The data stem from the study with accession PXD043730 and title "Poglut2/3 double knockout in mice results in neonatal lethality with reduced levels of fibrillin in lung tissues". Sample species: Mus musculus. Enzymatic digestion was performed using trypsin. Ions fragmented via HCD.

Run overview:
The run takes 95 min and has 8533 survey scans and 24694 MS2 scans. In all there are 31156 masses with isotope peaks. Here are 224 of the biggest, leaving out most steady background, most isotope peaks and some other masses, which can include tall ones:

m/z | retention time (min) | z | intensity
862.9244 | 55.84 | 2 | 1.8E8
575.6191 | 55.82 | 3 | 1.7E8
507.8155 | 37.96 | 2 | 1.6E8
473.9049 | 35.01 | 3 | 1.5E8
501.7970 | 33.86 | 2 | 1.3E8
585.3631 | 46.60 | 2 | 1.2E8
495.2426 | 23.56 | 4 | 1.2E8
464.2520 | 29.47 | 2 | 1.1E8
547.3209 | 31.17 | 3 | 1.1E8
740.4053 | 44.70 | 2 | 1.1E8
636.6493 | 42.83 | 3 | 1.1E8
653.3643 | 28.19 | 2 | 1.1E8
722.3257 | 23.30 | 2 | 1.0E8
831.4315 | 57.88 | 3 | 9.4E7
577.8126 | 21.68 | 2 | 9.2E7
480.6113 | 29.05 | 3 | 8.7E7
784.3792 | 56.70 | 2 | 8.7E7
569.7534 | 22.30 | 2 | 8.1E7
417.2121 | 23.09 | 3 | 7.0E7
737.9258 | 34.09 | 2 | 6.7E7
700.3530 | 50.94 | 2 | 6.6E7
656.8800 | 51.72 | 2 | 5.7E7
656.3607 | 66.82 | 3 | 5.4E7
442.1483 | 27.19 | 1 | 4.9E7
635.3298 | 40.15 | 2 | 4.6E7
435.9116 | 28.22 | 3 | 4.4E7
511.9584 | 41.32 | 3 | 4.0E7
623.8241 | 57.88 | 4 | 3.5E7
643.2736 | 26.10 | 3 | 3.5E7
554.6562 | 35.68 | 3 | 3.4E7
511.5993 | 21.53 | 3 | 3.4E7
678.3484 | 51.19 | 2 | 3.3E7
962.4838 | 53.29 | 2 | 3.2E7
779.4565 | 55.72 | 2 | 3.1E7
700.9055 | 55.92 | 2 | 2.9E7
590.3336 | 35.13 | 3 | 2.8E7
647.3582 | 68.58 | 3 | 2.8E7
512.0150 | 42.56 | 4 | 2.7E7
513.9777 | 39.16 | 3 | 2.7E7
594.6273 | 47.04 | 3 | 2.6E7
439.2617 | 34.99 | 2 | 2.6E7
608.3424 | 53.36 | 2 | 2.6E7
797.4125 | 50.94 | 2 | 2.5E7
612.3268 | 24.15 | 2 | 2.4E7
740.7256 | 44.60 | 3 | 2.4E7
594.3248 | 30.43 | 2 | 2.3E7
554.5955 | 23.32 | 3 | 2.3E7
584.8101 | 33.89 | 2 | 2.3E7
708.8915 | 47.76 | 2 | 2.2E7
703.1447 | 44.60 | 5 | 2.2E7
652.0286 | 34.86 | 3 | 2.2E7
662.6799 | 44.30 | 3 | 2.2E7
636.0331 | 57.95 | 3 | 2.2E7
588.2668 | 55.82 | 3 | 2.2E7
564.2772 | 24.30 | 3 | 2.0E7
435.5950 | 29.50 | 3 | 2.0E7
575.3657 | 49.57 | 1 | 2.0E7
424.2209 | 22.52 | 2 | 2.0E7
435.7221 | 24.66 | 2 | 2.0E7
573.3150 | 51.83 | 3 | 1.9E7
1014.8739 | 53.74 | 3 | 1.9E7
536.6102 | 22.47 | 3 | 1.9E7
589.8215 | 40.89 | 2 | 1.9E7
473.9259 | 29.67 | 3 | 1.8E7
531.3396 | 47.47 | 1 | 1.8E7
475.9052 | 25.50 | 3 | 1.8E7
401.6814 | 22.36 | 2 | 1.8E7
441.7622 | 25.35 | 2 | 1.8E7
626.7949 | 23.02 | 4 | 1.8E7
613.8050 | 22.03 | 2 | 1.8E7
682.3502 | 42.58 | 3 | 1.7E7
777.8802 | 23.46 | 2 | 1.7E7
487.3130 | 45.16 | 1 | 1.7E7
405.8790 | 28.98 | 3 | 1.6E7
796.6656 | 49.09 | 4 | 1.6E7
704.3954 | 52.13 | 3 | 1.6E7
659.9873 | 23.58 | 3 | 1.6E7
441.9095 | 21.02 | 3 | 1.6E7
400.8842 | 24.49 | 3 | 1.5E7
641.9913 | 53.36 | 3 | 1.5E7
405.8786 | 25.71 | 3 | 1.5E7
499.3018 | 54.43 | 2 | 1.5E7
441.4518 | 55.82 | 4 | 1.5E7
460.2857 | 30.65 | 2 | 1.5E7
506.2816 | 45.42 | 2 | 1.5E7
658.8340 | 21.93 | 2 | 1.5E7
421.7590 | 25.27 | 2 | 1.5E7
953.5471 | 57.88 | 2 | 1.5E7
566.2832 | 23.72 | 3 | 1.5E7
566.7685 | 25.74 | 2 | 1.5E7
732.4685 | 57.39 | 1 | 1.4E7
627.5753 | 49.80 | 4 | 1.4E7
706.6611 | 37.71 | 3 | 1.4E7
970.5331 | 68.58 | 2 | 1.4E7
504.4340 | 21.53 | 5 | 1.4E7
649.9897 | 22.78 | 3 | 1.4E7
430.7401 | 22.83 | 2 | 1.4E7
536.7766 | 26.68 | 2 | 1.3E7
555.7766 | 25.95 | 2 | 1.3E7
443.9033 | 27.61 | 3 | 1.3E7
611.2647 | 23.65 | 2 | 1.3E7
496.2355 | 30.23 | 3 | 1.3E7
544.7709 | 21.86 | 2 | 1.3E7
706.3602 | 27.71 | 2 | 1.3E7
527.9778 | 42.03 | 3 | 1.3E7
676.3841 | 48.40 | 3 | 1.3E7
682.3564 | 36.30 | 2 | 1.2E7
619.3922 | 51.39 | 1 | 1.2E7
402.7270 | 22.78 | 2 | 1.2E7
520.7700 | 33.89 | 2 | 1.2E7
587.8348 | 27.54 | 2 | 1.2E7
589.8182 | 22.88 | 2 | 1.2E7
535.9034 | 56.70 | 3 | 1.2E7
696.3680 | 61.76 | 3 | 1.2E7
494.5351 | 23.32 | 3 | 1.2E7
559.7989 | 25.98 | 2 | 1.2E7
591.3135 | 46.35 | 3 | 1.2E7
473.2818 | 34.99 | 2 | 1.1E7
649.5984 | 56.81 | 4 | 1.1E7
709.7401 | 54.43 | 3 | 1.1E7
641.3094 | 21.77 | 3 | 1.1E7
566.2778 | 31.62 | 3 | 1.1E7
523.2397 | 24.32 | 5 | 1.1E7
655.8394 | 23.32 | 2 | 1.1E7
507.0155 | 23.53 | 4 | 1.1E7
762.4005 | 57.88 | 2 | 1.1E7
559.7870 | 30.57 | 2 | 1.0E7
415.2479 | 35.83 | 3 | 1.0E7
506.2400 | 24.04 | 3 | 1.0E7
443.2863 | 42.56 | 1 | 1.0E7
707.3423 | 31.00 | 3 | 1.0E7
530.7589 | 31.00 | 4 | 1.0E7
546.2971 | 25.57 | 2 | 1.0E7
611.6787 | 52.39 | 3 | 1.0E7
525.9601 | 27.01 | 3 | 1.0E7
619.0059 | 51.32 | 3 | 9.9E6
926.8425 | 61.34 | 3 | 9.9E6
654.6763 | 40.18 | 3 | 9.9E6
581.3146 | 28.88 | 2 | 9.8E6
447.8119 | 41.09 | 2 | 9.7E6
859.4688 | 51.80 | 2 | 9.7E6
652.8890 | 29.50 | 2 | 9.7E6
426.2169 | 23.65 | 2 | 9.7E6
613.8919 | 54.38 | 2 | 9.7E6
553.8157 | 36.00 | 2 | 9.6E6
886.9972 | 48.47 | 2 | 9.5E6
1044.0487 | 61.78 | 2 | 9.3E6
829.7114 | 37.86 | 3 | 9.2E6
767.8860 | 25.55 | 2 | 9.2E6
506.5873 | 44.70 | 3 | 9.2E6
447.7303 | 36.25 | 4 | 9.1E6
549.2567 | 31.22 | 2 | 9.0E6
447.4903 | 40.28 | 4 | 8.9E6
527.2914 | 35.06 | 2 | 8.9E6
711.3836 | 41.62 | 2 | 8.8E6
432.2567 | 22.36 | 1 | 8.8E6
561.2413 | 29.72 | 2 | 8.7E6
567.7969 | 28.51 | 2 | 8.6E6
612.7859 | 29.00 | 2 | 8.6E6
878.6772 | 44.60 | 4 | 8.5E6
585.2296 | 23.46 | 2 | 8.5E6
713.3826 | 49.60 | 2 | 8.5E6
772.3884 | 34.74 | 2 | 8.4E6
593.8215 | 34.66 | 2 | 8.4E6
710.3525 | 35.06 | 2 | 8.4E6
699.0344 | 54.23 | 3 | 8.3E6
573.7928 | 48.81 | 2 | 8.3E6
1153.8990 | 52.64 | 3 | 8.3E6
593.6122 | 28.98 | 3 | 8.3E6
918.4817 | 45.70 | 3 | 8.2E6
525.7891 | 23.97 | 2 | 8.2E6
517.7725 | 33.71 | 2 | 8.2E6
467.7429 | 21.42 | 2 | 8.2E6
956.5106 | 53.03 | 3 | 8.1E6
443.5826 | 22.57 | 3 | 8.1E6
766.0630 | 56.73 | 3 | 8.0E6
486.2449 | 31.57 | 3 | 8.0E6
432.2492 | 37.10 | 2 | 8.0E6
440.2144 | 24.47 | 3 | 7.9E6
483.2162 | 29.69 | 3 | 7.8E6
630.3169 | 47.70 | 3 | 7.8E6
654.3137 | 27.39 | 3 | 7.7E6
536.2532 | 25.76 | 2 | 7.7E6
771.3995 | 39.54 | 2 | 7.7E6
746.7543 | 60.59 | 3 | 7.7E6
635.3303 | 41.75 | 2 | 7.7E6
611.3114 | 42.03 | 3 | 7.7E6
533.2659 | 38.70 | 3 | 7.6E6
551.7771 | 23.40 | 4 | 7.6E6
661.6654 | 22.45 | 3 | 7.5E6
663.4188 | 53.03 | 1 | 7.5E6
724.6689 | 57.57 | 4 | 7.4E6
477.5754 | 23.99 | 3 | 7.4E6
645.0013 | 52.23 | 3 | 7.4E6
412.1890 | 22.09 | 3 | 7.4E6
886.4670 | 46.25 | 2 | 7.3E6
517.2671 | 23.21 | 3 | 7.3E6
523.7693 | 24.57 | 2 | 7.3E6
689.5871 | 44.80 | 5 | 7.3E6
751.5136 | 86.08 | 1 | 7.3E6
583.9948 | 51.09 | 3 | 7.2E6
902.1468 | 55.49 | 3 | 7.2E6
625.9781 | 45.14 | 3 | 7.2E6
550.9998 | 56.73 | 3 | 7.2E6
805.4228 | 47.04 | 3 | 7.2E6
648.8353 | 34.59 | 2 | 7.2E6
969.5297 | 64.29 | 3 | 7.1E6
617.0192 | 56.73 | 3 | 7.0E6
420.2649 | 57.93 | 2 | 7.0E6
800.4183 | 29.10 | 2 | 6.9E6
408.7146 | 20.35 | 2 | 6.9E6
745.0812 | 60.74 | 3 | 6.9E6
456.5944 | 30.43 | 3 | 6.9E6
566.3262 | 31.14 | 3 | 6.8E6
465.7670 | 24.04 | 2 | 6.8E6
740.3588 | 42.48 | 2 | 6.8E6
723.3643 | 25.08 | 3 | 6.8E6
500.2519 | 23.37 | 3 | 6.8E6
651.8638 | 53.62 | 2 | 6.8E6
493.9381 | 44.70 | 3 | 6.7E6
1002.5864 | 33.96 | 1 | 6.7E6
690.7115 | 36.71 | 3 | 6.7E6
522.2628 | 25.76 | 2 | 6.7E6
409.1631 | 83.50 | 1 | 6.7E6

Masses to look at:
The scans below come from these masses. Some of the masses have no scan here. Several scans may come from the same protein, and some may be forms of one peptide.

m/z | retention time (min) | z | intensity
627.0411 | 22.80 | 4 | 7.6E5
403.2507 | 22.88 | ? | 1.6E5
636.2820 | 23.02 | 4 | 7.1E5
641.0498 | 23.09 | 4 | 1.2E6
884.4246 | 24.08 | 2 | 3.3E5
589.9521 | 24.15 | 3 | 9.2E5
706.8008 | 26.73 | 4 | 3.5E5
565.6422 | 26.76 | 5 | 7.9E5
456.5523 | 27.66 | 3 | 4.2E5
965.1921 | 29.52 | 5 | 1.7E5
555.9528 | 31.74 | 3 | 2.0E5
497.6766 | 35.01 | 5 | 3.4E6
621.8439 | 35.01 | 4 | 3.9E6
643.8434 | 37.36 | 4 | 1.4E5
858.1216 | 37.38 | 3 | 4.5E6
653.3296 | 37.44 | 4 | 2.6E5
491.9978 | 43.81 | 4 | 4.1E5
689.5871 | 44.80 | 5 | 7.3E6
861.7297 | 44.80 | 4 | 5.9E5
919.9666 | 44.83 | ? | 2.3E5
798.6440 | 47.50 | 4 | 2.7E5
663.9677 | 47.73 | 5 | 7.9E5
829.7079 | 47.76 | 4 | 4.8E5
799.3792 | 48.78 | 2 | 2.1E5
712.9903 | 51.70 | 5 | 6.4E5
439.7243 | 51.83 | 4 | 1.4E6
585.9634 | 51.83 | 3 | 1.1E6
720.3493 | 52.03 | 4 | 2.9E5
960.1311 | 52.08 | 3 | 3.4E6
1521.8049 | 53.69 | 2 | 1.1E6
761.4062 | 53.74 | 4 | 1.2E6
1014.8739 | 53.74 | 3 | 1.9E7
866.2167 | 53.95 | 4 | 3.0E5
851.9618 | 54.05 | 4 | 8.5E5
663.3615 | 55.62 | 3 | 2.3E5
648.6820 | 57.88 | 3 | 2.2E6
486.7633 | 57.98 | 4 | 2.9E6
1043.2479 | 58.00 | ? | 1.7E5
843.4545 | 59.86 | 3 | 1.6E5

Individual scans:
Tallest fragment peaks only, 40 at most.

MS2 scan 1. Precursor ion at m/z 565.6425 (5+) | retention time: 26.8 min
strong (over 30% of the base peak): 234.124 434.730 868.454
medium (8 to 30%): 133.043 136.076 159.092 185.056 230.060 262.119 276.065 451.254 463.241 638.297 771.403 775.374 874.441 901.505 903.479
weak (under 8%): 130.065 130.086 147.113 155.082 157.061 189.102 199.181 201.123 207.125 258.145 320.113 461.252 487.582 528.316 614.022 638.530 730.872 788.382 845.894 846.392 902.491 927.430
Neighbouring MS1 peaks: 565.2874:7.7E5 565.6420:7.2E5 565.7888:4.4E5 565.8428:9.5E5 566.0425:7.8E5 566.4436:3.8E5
Interpreted peaks: y1 +K 147.11, y3 +WQ 461.25, y6 +GEQ 775.37, y7 +V 874.44, y12^2+ 730.87, y12^3+ 487.58, y13^2+ +D 788.38, y14^2+ +D 845.89, y15^2+ +Y 927.43, b2 +C[Carbamidomethyl]D 276.07, b5^2+ +PHE 320.11, y1-17 130.09, y2-17 258.15, a1 133.04, Imm-Y 136.08, Imm-W 159.09, y14^2+ iso1 846.39
Candidate peptides:
- C[Carbamidomethyl]DPHEATC[Carbamidomethyl]YDDGKTYHVGEQWQK: 99%

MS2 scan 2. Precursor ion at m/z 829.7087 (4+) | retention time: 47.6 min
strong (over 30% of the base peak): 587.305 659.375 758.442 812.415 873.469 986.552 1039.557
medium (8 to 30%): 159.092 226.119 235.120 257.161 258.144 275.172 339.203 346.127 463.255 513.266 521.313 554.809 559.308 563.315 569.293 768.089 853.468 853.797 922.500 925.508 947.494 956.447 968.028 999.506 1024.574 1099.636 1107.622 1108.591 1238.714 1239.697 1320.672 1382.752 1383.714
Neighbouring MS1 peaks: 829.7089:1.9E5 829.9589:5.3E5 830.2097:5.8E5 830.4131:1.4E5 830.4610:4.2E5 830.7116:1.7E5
Interpreted peaks: y2 +QK 275.17, y6 659.38, y7 +V 758.44, y8 +D 873.47, y9 +L 986.55, y10 +I 1099.64, y13 +GPE 1382.75, y17^2+ 922.50, y19^2+ +PH 1039.56, b5 587.31, b7 +PQ 812.42, b8 +L 925.51, b8^2+ 463.26, b9 +V 1024.57, b10^2+ +T 563.32, b11 +L 1238.71, b23^3+ 853.47, y2-18 257.16, y2-17 258.14, b5-18 569.29, b10-17 1108.59, a5 559.31, int. PQ 226.12, int. PH 235.12, int. LPQ 339.20, int. TDE 346.13, int. PSTVQ 513.27, b23^3+ iso1 853.80
Candidate peptides:
- KTDELPQLVTLPHPNLHGPEILDVPSTVQK: 90%

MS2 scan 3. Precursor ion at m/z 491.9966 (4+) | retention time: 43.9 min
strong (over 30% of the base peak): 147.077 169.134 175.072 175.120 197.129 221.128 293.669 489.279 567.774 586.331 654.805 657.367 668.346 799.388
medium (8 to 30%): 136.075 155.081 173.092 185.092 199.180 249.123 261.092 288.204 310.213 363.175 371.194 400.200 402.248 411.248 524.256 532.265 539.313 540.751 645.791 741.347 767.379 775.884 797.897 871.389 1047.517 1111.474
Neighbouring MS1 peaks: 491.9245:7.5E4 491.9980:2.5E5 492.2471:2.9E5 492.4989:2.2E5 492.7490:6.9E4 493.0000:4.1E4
Interpreted peaks: y1 +R 175.12, y2 +L 288.20, y3 +N 402.25, y4 +S 489.28, y5 +P 586.33, y5^2+ 293.67, y6 +A 657.37, y14^2+ 741.35, y15^2+ +I 797.90, b2 +SS 175.07, b4 +PV 371.19, a2 147.08, int. TA-18 155.08, int. PV-28 169.13, int. TA 173.09, int. SP 185.09, int. PV 197.13, int. PVI 310.21
Candidate peptides:
- SSPVIIDASTAIDAPSNLR + a calcium ion in place of two protons (+37.947 Da) (site open): 90%

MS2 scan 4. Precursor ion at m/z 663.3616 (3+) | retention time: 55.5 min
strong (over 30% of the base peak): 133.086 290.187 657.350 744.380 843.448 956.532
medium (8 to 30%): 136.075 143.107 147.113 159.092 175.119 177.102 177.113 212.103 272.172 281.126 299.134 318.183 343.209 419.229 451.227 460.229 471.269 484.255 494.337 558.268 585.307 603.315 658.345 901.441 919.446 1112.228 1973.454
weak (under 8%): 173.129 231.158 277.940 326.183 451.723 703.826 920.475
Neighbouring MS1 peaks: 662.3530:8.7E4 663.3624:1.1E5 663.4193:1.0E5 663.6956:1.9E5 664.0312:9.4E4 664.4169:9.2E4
Interpreted peaks: y1 +R 175.12, y2 +P 272.17, y3 +A 343.21, y4 +Q 471.27, y5 +W 657.35, y6 +S 744.38, y7 +V 843.45, y8 +L 956.53, b2 +[Carbamidomethyl]-FL 318.18, b3 +T 419.23, b8 919.45, y3-17 326.18, b5-18 603.32, b8-18 901.44, a1 177.10, a2 290.19, int. PN 212.10, int. PNS-18 281.13, int. PNS 299.13, Imm-W 159.09
Candidate peptides:
- [Carbamidomethyl]-FLTTTPNSLLVSWQAPR: 65%

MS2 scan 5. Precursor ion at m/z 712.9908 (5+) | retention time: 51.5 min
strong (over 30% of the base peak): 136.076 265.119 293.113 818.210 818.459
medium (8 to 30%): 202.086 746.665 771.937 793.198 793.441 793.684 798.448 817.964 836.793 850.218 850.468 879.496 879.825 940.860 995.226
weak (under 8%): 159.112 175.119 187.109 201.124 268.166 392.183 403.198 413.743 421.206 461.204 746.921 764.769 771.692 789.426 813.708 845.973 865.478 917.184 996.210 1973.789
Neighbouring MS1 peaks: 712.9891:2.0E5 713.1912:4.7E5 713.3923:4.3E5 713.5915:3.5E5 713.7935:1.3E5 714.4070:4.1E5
Interpreted peaks: y1 +R 175.12, y21^3+ 764.77, y22^3+ +T 798.45, y23^3+ +D 836.79, y24^3+ +K 879.50, y25^3+ +L 917.18, y26^3+ +A 940.86, y27^3+ +Y 995.23, b2 +YE 293.11, b3 +V 392.18, b4-18 461.20, a2 265.12, int. VS-28 159.11, int. VS 187.11, Imm-Y 136.08, y24^3+ iso1 879.83
Candidate peptides:
- YEVSVYALKDTLTSRPAQGVITTLENVSPPRR: 90%

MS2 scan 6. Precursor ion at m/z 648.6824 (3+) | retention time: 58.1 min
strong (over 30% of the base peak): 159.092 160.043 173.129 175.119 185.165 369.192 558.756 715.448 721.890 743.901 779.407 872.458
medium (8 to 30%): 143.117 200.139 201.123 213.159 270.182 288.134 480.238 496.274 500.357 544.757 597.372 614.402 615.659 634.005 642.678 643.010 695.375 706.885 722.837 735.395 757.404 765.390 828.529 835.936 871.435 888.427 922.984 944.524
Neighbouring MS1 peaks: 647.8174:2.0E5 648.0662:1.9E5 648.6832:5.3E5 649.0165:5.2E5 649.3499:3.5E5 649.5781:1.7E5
Interpreted peaks: y1 +R 175.12, y4 +LLV 500.36, y5 +N 614.40, y6 +T 715.45, y7 +L 828.53, y12^2+ 695.38, y13^2+ +P 743.90, y15^2+ +WA 872.46, y16^2+ +T 922.98, y16^3+ 615.66, b2 +VT 201.12, y5-17 597.37, y13-17^2+ 735.40, b3-18 369.19, a2 173.13, prec-18^3+ 642.68, prec-17^3+ 643.01, int. LV-28 185.17, int. LV 213.16, int. TW 288.13, Imm-W 159.09
Candidate peptides:
- VTWAPPPSIELTNLLVR + a calcium ion in place of two protons (+37.947 Da) (site open): 90%

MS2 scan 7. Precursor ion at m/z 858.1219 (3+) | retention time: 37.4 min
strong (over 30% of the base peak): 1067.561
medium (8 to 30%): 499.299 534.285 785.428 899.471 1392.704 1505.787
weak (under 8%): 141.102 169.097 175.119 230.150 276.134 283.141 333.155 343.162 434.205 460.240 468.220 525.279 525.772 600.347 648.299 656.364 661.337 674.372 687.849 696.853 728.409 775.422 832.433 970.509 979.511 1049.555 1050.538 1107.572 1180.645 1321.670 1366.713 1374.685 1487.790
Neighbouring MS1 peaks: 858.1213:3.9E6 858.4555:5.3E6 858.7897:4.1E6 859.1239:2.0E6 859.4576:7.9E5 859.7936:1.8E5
Interpreted peaks: y1 +R 175.12, y4 +PVQ 499.30, y5 +T 600.35, y6 +Q 728.41, y7 +G 785.43, y8 +N 899.47, y9 +A 970.51, y10 +P 1067.56, y10^2+ 534.29, y11 +I 1180.65, y13 +DA 1366.71, b2 +TK 230.15, b4 +TE 460.24, b6 +TI 674.37, b7 +T 775.42, b9 +GF 979.51, b10 +Q 1107.57, b12 +VD 1321.67, b12^2+ 661.34, b13 +A 1392.70, b13^2+ 696.85, b14 +I 1505.79, y10-18 1049.56, y10-17 1050.54, y10-18^2+ 525.28, y10-17^2+ 525.77, b6-18 656.36, b13-18 1374.69, b13-18^2+ 687.85, b14-18 1487.79, int. PA-28 141.10, int. PA 169.10, int. FQ 276.13, int. PAN 283.14, int. GFQ 333.16, int. QVD 343.16, int. TGFQ 434.21, int. PANGQ 468.22
Candidate peptides:
- TKTETITGFQVDAIPANGQTPVQR: 99%

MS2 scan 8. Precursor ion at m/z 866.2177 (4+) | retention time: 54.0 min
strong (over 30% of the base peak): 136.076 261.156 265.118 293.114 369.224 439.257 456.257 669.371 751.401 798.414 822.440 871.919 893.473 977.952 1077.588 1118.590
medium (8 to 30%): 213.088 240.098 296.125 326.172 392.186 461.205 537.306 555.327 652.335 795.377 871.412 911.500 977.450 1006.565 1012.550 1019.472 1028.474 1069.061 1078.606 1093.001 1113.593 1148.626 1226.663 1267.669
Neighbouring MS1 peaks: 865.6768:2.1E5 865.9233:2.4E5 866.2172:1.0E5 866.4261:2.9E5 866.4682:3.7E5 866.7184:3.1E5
Interpreted peaks: y3 +PPR 369.22, y4 +S 456.26, y5 +V 555.33, y6 +N 669.37, y7 +E 798.41, y8 +L 911.50, y9 +T 1012.55, y10 +T 1113.59, y11 +I 1226.66, b2 +YE 293.11, b3 +V 392.19, b19^2+ 1069.06, b20^2+ +V 1118.59, y5-18 537.31, y6-17 652.34, y8-18 893.47, b4-18 461.21, b23-17^2+ 1267.67, a2 265.12, Imm-Y 136.08
Candidate peptides:
- YEVSVYALK[Carbamidomethyl]DTLTSRPAQGVITTLENVSPPR: 30%

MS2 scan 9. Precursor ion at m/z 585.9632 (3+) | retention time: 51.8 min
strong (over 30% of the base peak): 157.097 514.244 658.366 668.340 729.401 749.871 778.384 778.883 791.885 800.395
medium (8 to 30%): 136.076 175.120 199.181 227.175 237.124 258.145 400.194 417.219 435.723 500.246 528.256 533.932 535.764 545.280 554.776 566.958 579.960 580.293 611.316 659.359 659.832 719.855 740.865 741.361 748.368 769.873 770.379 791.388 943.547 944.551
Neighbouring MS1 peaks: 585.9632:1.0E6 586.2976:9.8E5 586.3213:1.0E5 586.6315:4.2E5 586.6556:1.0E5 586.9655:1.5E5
Interpreted peaks: y1 +R 175.12, y3 +NQ 417.22, y4 +Q 545.28, y5 +L 658.37, y6 +A 729.40, y9^2+ +IVE[Cation:Ca] 554.78, y10^2+ +I 611.32, y11^2+ +N 668.34, y12^2+ +Y 749.87, y12^3+ 500.25, y13^2+ +T 800.40, y13^3+ 533.93, y14^3+ +V 566.96, b2 +GV 157.10, b3 +T 258.15, y3-17 400.19, y4-17 528.26, y11-17^2+ 659.83, y12-18^2+ 740.87, y12-17^2+ 741.36, y13-18^2+ 791.39, y13-17^2+ 791.89, prec-18^3+ 579.96, prec-17^3+ 580.29, int. II-28 199.18, int. II 227.18, Imm-Y 136.08
Candidate peptides:
- GVTYNIIVEALQNQR plus a calcium ion in place of two protons (+37.947 Da), site not determined: 90%

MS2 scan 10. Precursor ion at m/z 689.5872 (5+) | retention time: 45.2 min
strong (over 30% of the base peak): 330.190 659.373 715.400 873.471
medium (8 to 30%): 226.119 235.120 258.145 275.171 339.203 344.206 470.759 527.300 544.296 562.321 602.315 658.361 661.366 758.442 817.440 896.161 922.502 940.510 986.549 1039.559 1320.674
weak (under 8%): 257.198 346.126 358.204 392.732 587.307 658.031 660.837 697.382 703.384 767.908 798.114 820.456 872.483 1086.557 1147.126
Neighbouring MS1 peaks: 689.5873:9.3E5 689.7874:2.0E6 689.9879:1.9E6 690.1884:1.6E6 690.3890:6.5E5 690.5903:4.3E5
Against scan 2, the neutral mass is about 128.09 Da heavier. The peaks in common include scan 2's y2, y6, y7, y8, y9, y17^2+ and y19^2+. Shifted by that mass, divided by the ion's charge: scan 2's b5 to 715.40 (b6 here), b7 to 940.51 (b8 here), b8^2+ to 527.30 (b9^2+ here), b23^3+ to 896.16 (b24^3+ here).
Interpreted peaks: y2 +QK 275.17, y5 +STV 562.32, y6 +P 659.37, y6^2+ 330.19, y7 +V 758.44, y8 +D 873.47, y9 +L 986.55, y17^2+ 922.50, y19^2+ +PH 1039.56, b2 +KK 257.20, b5 +TDE 602.32, b6 +L 715.40, b6^2+ 358.20, b8 +PQ 940.51, b8^2+ 470.76, b9^2+ +L 527.30, b24^3+ 896.16, y2-17 258.15, b6-18 697.38, int. PQ 226.12, int. PH 235.12, int. LPQ 339.20, int. TDE 346.13
Candidate peptides:
- KKTDELPQLVTLPHPNLHGPEILDVPSTVQK: 90%

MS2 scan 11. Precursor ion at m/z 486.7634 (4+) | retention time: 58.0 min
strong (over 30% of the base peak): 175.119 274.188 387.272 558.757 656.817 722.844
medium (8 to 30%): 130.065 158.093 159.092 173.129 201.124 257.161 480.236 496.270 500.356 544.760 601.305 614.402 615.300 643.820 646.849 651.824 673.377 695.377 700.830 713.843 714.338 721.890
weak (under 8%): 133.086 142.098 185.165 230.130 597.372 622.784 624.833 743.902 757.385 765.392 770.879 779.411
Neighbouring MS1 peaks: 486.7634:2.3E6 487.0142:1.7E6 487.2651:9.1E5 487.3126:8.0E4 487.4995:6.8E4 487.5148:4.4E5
The same neutral mass as scan 6, in a different charge state and at about the same time. The peaks in common include scan 6's b2, y1, y4, y5, y12^2+ and y13^2+.
Interpreted peaks: y1 +R 175.12, y2 +V 274.19, y3 +L 387.27, y4 +L 500.36, y5 +N 614.40, y11^2+ 646.85, y12^2+ +P 695.38, y13^2+ +P 743.90, b2 +VT 201.12, y1-17 158.09, y2-17 257.16, y5-17 597.37, a2 173.13, Imm-W 159.09
Candidate peptides:
- VTWAPPPSIELTNLLVR with a calcium ion in place of two protons (+37.947 Da) (unlocalised): 90%

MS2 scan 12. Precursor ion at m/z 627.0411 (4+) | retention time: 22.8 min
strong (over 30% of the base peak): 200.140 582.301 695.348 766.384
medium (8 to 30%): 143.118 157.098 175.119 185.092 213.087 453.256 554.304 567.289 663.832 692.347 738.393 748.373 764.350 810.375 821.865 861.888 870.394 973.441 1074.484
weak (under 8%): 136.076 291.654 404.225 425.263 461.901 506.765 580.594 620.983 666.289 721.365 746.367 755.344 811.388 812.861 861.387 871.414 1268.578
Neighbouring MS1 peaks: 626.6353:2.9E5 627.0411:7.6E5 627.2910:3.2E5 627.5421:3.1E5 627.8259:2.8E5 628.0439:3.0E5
Interpreted peaks: y1 +R 175.12, y3 +TQ 404.23, y4 +Y 567.29, y5 +Q 695.35, y6 +N[Deamidated] 810.38, y7 +Y 973.44, y8 +T 1074.48, y10 +GH 1268.58, y13^2+ +GTT 764.35, y14^2+ +D 821.87, y15^2+ +P 870.39, y15^3+ 580.59, b5 453.26, b6 +E 582.30, b6^2+ 291.65, b8 +PS 766.38, y13-18^2+ 755.34, y14-18^2+ 812.86, y15-18^2+ 861.39, b8-18 748.37, a5 425.26, a6 554.30, a8 738.39, int. PS-28 157.10, int. PS 185.09, int. PD 213.09, Imm-Y 136.08, y15-18^2+ iso1 861.89
Candidate peptides:
- RPGAAEPSPDGTTGHTYN[Deamidated]QYTQR: 99%

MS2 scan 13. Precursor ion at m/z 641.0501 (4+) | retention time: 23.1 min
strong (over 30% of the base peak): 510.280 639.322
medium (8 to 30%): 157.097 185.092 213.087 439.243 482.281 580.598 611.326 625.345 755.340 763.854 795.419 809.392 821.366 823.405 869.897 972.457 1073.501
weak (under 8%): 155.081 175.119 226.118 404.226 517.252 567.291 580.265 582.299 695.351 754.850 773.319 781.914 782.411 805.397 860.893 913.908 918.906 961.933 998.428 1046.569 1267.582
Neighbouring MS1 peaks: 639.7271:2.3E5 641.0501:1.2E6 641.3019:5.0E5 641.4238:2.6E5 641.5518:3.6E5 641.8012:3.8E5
Relative to scan 12, this peptide measures about 56.04 Da heavier. Shared peaks include that scan's y1, y3, y4 and y5.
Interpreted peaks: y1 +R 175.12, y3 +TQ 404.23, y4 +Y 567.29, y5 +Q 695.35, y6 +N 809.39, y7 +Y 972.46, y8 +T 1073.50, y10 +GH 1267.58, y13^2+ +GTT 763.85, y14^2+ +D 821.37, y15^2+ +P 869.90, y15^3+ 580.27, y17^2+ +PS 961.93, b4 439.24, b5 +A 510.28, b6 +E 639.32, b8 +PS 823.41, y13-18^2+ 754.85, y13-17^2+ 755.34, y15-18^2+ 860.89, b8-18 805.40, a5 482.28, a6 611.33, int. PG 155.08, int. PS-28 157.10, int. PS 185.09, int. PD 213.09, int. PGA 226.12, y15^3+ iso1 580.60
Candidate peptides:
- [Carbamidomethyl]-RPGAAEPSPDGTTGHTYNQYTQR: 65%

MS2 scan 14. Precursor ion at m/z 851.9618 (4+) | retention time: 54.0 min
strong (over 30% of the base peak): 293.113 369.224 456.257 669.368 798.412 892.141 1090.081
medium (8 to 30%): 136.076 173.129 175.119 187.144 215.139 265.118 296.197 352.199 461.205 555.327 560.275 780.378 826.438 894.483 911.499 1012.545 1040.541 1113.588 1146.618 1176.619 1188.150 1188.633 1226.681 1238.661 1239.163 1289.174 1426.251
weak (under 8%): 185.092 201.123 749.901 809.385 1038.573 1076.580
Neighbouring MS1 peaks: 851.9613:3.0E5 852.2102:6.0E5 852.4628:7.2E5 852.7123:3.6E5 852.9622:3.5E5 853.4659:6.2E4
Interpreted peaks: y1 +R 175.12, y3 +PP 369.22, y4 +S 456.26, y5 +V 555.33, y6 +N 669.37, y7 +E 798.41, y8 +L 911.50, y9 +T 1012.55, y10 +T 1113.59, y11 +I 1226.68, y22^2+ 1176.62, b2 +YE 293.11, b19^2+ 1040.54, b20^2+ +V 1090.08, b21^2+ +I 1146.62, y3-17 352.20, b4-18 461.21, b5-18 560.28, b22-18^2+ 1188.15, b22-17^2+ 1188.63, b23-18^2+ 1238.66, b23-17^2+ 1239.16, a2 265.12, int. SP 185.09, int. TL-28 187.14, int. TL 215.14, Imm-Y 136.08
Candidate peptides:
- YEVSVYALKDTLTSRPAQGVITTLENVSPPR: 90%

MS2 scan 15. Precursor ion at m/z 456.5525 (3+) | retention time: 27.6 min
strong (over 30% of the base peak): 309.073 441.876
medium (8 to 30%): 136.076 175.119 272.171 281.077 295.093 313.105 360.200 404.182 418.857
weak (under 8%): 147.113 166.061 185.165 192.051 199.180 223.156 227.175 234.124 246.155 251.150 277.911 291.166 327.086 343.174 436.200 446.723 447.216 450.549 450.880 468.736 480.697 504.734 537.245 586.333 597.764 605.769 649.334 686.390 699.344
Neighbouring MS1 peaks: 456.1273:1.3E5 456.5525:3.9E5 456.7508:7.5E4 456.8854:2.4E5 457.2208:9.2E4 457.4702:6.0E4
Interpreted peaks: y1 +R 175.12, y2 +A 246.16, y3 +N 360.20, y10^3+ 418.86, b2 +IH 251.15, b8^2+ 504.73, y3-17 343.17, a2 223.16, prec-18^3+ 450.55, prec-17^3+ 450.88, Imm-Y 136.08
Candidate peptides:
- IHLYTLNDNAR with a calcium ion in place of two protons (+37.947 Da); the site is not settled: 40%

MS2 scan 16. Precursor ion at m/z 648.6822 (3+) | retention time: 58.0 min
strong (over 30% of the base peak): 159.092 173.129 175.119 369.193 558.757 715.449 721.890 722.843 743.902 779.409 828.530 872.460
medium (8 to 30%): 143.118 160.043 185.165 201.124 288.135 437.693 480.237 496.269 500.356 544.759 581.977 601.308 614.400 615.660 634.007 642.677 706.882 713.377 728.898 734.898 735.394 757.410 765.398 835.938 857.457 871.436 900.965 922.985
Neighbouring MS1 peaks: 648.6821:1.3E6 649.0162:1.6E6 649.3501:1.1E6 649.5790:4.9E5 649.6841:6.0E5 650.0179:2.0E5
Same neutral mass as scan 11, in a different charge state and at about the same time. The peaks in common include scan 11's b2, y1, y4, y5 and y13^2+.
Interpreted peaks: y1 +R 175.12, y4 +LLV 500.36, y5 +N 614.40, y6 +T 715.45, y7 +L 828.53, y13^2+ 743.90, y15^2+ +WA 872.46, y15^3+ 581.98, y16^2+ +T 922.99, y16^3+ 615.66, b2 +VT 201.12, y13-18^2+ 734.90, y13-17^2+ 735.39, b3-18 369.19, a2 173.13, prec-18^3+ 642.68, int. TW 288.14, Imm-W 159.09
Candidate peptides:
- VTWAPPPSIELTNLLVR with a calcium ion in place of two protons (+37.947 Da) (unlocalised): 90%

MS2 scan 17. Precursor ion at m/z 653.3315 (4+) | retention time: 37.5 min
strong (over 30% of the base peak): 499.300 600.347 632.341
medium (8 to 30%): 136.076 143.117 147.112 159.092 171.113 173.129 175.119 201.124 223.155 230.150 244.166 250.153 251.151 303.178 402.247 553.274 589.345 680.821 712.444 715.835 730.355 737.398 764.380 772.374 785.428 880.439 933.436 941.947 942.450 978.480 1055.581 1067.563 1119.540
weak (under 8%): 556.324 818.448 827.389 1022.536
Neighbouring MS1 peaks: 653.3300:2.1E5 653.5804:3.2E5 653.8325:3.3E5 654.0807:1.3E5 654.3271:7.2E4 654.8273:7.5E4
Interpreted peaks: y1 +R 175.12, y2 +Q 303.18, y3 +V 402.25, y4 +P 499.30, y4^2+ 250.15, y5 +T 600.35, y7 +GQ 785.43, y10 +PAN 1067.56, b2 +TK 230.15, b13^2+ 715.84, b14^2+ +I 772.37, b18^2+ 941.95, b18-17^2+ 933.44, b18^2+ iso1 942.45
Candidate peptides:
- TKTETITGFQVDAIPANGQTPVQR and a potassium ion in place of a proton (+37.956 Da), position not fixed by the fragments: 40%

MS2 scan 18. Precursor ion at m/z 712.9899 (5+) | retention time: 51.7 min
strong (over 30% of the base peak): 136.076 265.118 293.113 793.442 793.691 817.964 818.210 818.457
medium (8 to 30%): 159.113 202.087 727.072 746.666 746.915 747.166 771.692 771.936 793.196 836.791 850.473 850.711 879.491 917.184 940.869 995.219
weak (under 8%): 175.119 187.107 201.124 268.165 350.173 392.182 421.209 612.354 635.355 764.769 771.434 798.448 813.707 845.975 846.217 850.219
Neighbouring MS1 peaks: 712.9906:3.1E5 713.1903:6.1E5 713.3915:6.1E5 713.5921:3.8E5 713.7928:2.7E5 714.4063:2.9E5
Same precursor as scan 5 and at about the same time. The peaks in common include that scan's y1, y21^3+, y22^3+, y23^3+, y24^3+, y25^3+, y26^3+ and y27^3+.
Interpreted peaks: y1 +R 175.12, y5 612.35, y11^2+ 635.36, y20^3+ 727.07, y21^3+ +L 764.77, y22^3+ +T 798.45, y23^3+ +D 836.79, y24^3+ +K 879.49, y25^3+ +L 917.18, y26^3+ +A 940.87, y27^3+ +Y 995.22, b2 +YE 293.11, b3 +V 392.18, a2 265.12, int. VS-28 159.11, int. VS 187.11, int. SVY 350.17, int. SVYA 421.21, Imm-Y 136.08
Candidate peptides:
- YEVSVYALKDTLTSRPAQGVITTLENVSPPRR: 90%

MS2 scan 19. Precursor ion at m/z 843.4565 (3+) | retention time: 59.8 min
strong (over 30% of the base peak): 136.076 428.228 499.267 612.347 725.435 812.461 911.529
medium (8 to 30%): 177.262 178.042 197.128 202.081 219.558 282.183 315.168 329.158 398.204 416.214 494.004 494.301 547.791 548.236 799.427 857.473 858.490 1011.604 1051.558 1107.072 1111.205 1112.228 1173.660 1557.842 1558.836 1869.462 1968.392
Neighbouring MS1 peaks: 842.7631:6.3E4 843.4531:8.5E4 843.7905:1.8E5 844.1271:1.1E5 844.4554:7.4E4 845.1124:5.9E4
Interpreted peaks: y3 +N[Ammonia-loss]GR 329.16, y4 +V 428.23, y5 +A 499.27, y6 +I 612.35, y7 +I 725.44, y8 +S 812.46, y9 +V 911.53, y11 +YV 1173.66, y15 1557.84, b2 +NS 202.08, b3 +I 315.17, b4 +T 416.21, b8 857.47, b4-18 398.20, b10-17 1051.56, int. PGTEY 548.24, Imm-Y 136.08, y15 iso1 1558.84
Candidate peptides:
- NSITLTNLNPGTEYVVSIIAVN[Ammonia-loss]GR: 70%

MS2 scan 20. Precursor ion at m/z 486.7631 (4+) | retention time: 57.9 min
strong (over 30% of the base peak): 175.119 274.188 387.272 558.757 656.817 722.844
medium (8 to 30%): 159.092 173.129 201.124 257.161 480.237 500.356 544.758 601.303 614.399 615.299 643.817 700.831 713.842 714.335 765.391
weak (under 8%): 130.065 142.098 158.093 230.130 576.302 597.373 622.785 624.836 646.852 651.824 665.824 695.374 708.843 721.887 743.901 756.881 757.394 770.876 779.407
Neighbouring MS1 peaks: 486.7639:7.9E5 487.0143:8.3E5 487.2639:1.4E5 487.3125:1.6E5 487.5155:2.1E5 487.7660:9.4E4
The same precursor as scan 11 and at about the same time. The peaks in common include scan 11's y1, y2, y3, y4, y5, y11^2+, y12^2+ and y13^2+.
Interpreted peaks: y1 +R 175.12, y2 +V 274.19, y3 +L 387.27, y4 +L 500.36, y5 +N 614.40, y11^2+ 646.85, y12^2+ +P 695.37, y13^2+ +P 743.90, b2 +VT 201.12, y1-17 158.09, y2-17 257.16, y5-17 597.37, a2 173.13, Imm-W 159.09
Candidate peptides:
- VTWAPPPSIELTNLLVR, carrying a calcium ion in place of two protons (+37.947 Da) at an undetermined site: 90%

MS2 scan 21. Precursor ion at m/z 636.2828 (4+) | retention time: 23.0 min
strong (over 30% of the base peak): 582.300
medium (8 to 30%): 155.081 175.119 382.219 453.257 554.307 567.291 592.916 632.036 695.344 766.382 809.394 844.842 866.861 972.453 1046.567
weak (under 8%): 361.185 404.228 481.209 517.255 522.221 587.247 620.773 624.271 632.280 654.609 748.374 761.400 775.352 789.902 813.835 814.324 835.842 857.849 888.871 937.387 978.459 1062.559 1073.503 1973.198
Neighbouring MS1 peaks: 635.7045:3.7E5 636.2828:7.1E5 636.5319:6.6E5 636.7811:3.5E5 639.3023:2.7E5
Interpreted peaks: -
Candidate peptides: not identified

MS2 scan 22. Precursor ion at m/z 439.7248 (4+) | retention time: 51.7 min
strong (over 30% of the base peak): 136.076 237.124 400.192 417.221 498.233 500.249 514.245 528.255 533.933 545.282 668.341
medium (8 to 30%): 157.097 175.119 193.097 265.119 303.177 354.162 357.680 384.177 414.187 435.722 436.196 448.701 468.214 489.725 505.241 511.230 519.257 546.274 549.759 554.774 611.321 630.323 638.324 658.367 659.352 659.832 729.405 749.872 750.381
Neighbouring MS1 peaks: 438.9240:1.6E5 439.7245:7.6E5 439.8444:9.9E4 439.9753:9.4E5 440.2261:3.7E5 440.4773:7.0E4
Same neutral mass as scan 9, in a different charge state and at about the same time. The peaks in common include scan 9's y3, y4, y5, y6, y9^2+, y10^2+, y11^2+ and y12^2+.
Interpreted peaks: y1 +R 175.12, y2 +Q 303.18, y3 +N 417.22, y4 +Q 545.28, y5 +L 658.37, y6 +A 729.41, y7^2+ +E[Cation:Ca] 448.70, y8^2+ +V 498.23, y9^2+ +I 554.77, y10^2+ +I 611.32, y11^2+ +N 668.34, y12^2+ +Y 749.87, b2 +GV 157.10, y3-17 400.19, y4-17 528.26, y8-17^2+ 489.73, y11-17^2+ 659.83, b6-18 630.32, int. TY-28 237.12, int. TY 265.12, Imm-Y 136.08, y12^2+ iso1 750.38
Candidate peptides:
- GVTYNIIVEALQNQR with a calcium ion in place of two protons (+37.947 Da); the site is not settled: 90%

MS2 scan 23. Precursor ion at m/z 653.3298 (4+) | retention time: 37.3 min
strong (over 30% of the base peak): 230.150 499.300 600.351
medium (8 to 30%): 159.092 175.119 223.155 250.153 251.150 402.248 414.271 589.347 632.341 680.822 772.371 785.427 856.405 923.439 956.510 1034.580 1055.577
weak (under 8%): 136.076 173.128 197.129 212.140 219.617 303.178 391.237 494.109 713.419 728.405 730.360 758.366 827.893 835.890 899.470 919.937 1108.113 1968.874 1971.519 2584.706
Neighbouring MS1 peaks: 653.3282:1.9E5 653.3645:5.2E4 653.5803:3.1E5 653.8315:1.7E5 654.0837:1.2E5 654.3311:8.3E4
Interpreted peaks: y1 +R 175.12, y2 +Q 303.18, y3 +V 402.25, y4 +P 499.30, y4^2+ 250.15, y5 +T 600.35, y6 +Q 728.41, y7 +G 785.43, y8 +N 899.47, b2 +TK 230.15, b14^2+ 772.37, b2-18 212.14, int. PV 197.13
Candidate peptides:
- TKTETITGFQVDAIPANGQTPVQR with a calcium ion in place of two protons (+37.947 Da); the site is not settled: 40%

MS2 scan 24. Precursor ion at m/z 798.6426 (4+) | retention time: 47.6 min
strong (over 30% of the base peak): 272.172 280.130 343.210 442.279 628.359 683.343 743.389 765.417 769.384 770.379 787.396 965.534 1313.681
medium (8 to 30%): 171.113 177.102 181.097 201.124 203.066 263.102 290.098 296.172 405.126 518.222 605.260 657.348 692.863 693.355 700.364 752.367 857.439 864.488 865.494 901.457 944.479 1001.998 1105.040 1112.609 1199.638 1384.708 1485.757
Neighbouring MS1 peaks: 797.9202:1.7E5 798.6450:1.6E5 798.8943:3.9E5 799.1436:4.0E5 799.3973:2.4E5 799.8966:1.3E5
Interpreted peaks: y2 +PR 272.17, y3 +A 343.21, y4 +V 442.28, y5 +W 628.36, y6 +H 765.42, y7 +V 864.49, y8 +T 965.53, y9 +F 1112.61, y10 +S 1199.64, y11 +N 1313.68, y11^2+ 657.35, y12 +A 1384.71, y12^2+ 692.86, y13 +T 1485.76, y13^2+ 743.39, y15^2+ +DI 857.44, y17^2+ +SS 944.48, y18^2+ +D 1002.00, b6 700.36, b7 +S 787.40, b2-18 296.17, b6-17 683.34, b7-18 769.38, b7-17 770.38, int. GL 171.11, int. TV 201.12, int. DS 203.07, int. FD 263.10, int. DSS 290.10, int. DSSD 405.13, int. PTGFDS 605.26, y7 iso1 865.49
Candidate peptides:
- [Carbamidomethyl]-QKTGLDSPTGFDSSDITANSFTVHWVAPR: 65%
- QK[Carbamidomethyl]TGLDSPTGFDSSDITANSFTVHWVAPR: 5%
Same sequence; the site is what is uncertain.

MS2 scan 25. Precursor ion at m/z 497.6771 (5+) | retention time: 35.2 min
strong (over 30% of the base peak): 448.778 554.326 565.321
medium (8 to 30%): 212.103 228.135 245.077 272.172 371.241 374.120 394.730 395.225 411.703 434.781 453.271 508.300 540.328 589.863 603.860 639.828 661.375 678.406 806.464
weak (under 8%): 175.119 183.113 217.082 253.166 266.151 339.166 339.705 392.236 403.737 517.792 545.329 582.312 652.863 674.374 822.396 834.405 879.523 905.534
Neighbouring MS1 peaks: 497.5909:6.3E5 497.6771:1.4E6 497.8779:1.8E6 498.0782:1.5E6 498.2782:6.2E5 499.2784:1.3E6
Interpreted peaks: y1 +R 175.12, y2 +P 272.17, y3 +V 371.24, y4 +H 508.30, y5 +G 565.32, y6 +I 678.41, y6^2+ 339.71, y7 +Q 806.46, y7^2+ 403.74, y8 +V 905.53, y8^2+ 453.27, y9^2+ +E 517.79, y10^2+ +E 582.31, y11^2+ +D 639.83, b6^2+ 392.24, b7^2+ +L 448.78, b9^2+ +PN 554.33, b10^2+ +V 603.86, b11^2+ +D 661.38, y7-17^2+ 395.23, b2-17 253.17, b7-17 879.52, b11-17^2+ 652.86, int. PN 212.10, int. DE-28 217.08, int. VQ 228.14, int. DE 245.08, int. DEE 374.12
Candidate peptides:
- LRPRPYLPNVDEEVQIGHVPR: 99%

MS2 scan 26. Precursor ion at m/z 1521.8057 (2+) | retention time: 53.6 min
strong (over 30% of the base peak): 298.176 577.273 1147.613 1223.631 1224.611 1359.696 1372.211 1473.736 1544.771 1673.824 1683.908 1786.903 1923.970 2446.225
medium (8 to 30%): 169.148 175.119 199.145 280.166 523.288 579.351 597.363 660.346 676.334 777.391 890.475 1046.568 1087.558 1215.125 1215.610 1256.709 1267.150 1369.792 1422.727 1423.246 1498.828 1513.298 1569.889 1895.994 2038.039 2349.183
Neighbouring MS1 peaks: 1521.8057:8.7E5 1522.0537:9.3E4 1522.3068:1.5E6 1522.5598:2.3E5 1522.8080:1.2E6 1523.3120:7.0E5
Interpreted peaks: y1 +R 175.12, y4 +SWE 577.27, y5 +V 676.33, y6 +T 777.39, y7 +L 890.48, y9 +GV 1046.57, y10 +T 1147.61, y12 +PD 1359.70, y13 +N 1473.74, y14 +A 1544.77, y15 +E 1673.82, y16 +L 1786.90, y17 +H 1923.97, y21 2349.18, y22 +P 2446.23, y22^2+ 1223.63, y23^2+ +S 1267.15, y25^2+ +PL 1372.21, y26^2+ +T 1422.73, b2 +VV 199.15, b6 597.36, b12 1256.71, b13 +L 1369.79, b14 +E 1498.83, b16 +AN 1683.91, b18 +PD 1895.99, y22-17^2+ 1215.13, b6-18 579.35, prec-17^2+ 1513.30, int. VTP-18 280.17, int. VTP 298.18, int. PPTNL 523.29, int. PPTNLH 660.35
Candidate peptides:
- VVTPLSPPTNLHLEANPDTGVLTVSWER: 99%

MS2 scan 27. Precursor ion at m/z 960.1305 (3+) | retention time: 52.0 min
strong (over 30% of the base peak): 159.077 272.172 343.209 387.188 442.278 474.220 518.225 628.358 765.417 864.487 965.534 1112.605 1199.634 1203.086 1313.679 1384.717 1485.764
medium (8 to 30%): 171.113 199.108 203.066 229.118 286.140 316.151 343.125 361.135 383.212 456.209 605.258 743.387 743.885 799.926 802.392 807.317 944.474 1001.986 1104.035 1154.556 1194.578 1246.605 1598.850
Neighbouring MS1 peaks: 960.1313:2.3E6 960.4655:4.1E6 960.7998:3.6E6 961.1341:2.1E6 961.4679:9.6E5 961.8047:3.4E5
Interpreted peaks: y2 +PR 272.17, y3 +A 343.21, y4 +V 442.28, y5 +W 628.36, y6 +H 765.42, y6^2+ 383.21, y7 +V 864.49, y8 +T 965.53, y9 +F 1112.61, y10 +S 1199.63, y11 +N 1313.68, y12 +A 1384.72, y13 +T 1485.76, y13^2+ 743.39, y14 +I 1598.85, y14^2+ 799.93, y17^2+ +SSD 944.47, y18^2+ +D 1001.99, y20^2+ +GF 1104.04, y21^2+ +T 1154.56, y22^2+ +P 1203.09, y23^2+ +S 1246.61, b2 +TG 159.08, b4 +LD 387.19, b5 +S 474.22, y22-17^2+ 1194.58, b5-18 456.21, int. GL 171.11, int. PT 199.11, int. DS 203.07, int. LD 229.12, int. GLD 286.14, int. LDS 316.15, int. PTGFD 518.23, int. PTGFDS 605.26, y13^2+ iso1 743.89
Candidate peptides:
- TGLDSPTGFDSSDITANSFTVHWVAPR: 99%

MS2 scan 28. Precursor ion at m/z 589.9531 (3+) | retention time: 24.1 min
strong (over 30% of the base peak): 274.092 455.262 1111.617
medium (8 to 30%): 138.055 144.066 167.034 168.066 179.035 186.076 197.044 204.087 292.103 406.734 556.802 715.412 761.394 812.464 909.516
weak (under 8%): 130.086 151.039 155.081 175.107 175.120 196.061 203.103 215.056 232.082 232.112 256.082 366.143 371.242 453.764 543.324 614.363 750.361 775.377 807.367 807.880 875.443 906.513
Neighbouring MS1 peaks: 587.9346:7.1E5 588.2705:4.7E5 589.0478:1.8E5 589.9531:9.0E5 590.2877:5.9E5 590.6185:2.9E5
Interpreted peaks: y1 +R 175.12, y3 +PV 371.24, y5 +AT 543.32, y6 +A 614.36, y7 +T 715.41, y8 +P 812.46, y8^2+ 406.73, y9 +P 909.52, y9^2+ 455.26, b2 +TT 203.10, a2 175.11, oxonium HexNAc fragment 138.06, oxonium HexNAc fragment 144.07, oxonium HexNAc-2H2O 168.07, oxonium HexNAc-H2O 186.08, oxonium HexNAc 204.09, oxonium NeuAc-H2O 274.09, oxonium NeuAc 292.10, oxonium HexHexNAc 366.14, Y0 1111.62
Candidate peptides:
- TTPPTAATPVR, carrying O-linked sugar of composition HexNAc1Hex1NeuAc1 (+656.228 Da) at an undetermined site: 90%

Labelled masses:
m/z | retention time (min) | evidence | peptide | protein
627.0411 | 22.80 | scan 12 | RPGAAEPSPDGTTGHTYN[Deamidated]QYTQR | Fn1
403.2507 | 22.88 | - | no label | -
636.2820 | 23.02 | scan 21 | no label | -
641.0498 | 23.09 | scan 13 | [Carbamidomethyl]-RPGAAEPSPDGTTGHTYNQYTQR (uncertain) | Fn1, if the peptide is right
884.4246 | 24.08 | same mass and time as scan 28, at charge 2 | TTPPTAATPVR + O-linked sugar of composition HexNAc1Hex1NeuAc1 (+656.228 Da) (site open) | Fn1
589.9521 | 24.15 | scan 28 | TTPPTAATPVR and O-linked sugar of composition HexNAc1Hex1NeuAc1 (+656.228 Da), position not fixed by the fragments | Fn1
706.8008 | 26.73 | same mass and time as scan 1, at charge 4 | C[Carbamidomethyl]DPHEATC[Carbamidomethyl]YDDGKTYHVGEQWQK | Fn1
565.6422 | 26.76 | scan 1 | C[Carbamidomethyl]DPHEATC[Carbamidomethyl]YDDGKTYHVGEQWQK | Fn1
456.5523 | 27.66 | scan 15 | IHLYTLNDNAR with a calcium ion in place of two protons (+37.947 Da) (unlocalised) (only a guess) | Fn1, if the peptide is right
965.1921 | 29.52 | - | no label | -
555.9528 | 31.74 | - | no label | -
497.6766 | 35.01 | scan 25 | LRPRPYLPNVDEEVQIGHVPR | Fn1
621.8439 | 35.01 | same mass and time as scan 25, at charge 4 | LRPRPYLPNVDEEVQIGHVPR | Fn1
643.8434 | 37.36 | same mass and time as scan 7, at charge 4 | TKTETITGFQVDAIPANGQTPVQR | Fn1
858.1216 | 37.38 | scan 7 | TKTETITGFQVDAIPANGQTPVQR | Fn1
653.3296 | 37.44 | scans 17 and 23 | TKTETITGFQVDAIPANGQTPVQR with a potassium ion in place of a proton (+37.956 Da) (unlocalised) (only a guess) | Fn1, if the peptide is right
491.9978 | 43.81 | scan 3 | SSPVIIDASTAIDAPSNLR and a calcium ion in place of two protons (+37.947 Da), position not fixed by the fragments | Fn1
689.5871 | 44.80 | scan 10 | KKTDELPQLVTLPHPNLHGPEILDVPSTVQK | Fn1
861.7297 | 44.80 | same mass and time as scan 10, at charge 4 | KKTDELPQLVTLPHPNLHGPEILDVPSTVQK | Fn1
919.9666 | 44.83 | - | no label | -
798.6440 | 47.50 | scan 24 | [Carbamidomethyl]-QKTGLDSPTGFDSSDITANSFTVHWVAPR (uncertain) | Fn1, if the peptide is right
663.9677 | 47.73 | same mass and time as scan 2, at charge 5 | KTDELPQLVTLPHPNLHGPEILDVPSTVQK | Fn1
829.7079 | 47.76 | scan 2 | KTDELPQLVTLPHPNLHGPEILDVPSTVQK | Fn1
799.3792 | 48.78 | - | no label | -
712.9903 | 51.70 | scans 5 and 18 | YEVSVYALKDTLTSRPAQGVITTLENVSPPRR | Fn1
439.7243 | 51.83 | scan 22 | GVTYNIIVEALQNQR with a calcium ion in place of two protons (+37.947 Da); the site is not settled | Fn1
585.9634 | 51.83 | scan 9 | GVTYNIIVEALQNQR with a calcium ion in place of two protons (+37.947 Da); the site is not settled | Fn1
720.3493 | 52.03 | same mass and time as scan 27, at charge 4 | TGLDSPTGFDSSDITANSFTVHWVAPR | Fn1
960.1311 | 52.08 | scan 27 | TGLDSPTGFDSSDITANSFTVHWVAPR | Fn1
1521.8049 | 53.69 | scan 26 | VVTPLSPPTNLHLEANPDTGVLTVSWER | Fn1
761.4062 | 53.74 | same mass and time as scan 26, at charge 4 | VVTPLSPPTNLHLEANPDTGVLTVSWER | Fn1
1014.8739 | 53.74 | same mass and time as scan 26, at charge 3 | VVTPLSPPTNLHLEANPDTGVLTVSWER | Fn1
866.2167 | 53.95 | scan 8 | YEVSVYALK[Carbamidomethyl]DTLTSRPAQGVITTLENVSPPR (only a guess) | Fn1, if the peptide is right
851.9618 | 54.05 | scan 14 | YEVSVYALKDTLTSRPAQGVITTLENVSPPR | Fn1
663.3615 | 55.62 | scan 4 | [Carbamidomethyl]-FLTTTPNSLLVSWQAPR (uncertain) | Fn1, if the peptide is right
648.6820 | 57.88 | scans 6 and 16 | VTWAPPPSIELTNLLVR + a calcium ion in place of two protons (+37.947 Da) (site open) | Fn1
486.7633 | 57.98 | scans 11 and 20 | VTWAPPPSIELTNLLVR, carrying a calcium ion in place of two protons (+37.947 Da) at an undetermined site | Fn1
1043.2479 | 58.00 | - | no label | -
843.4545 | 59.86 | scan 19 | NSITLTNLNPGTEYVVSIIAVN[Ammonia-loss]GR (uncertain) | Fn1, if the peptide is right

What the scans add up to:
- Scans 1, 2, 3, 5, 6, 7, 9, 10, 11, 12, 14, 16, 18, 20, 22, 25, 26, 27 and 28: 14 peptides of Fibronectin (Fn1, P11276). These scans cover residues 1169-1196, 1375-1391, 1446-1472, 1878-1909, 1926-1949, 1982-2000, 2079-2109, 2150-2181, 2255-2269, 2378-2400 and 2425-2447 of its 2477 residues. Scans 4, 8, 13, 15, 17, 19, 23 and 24 may belong here too.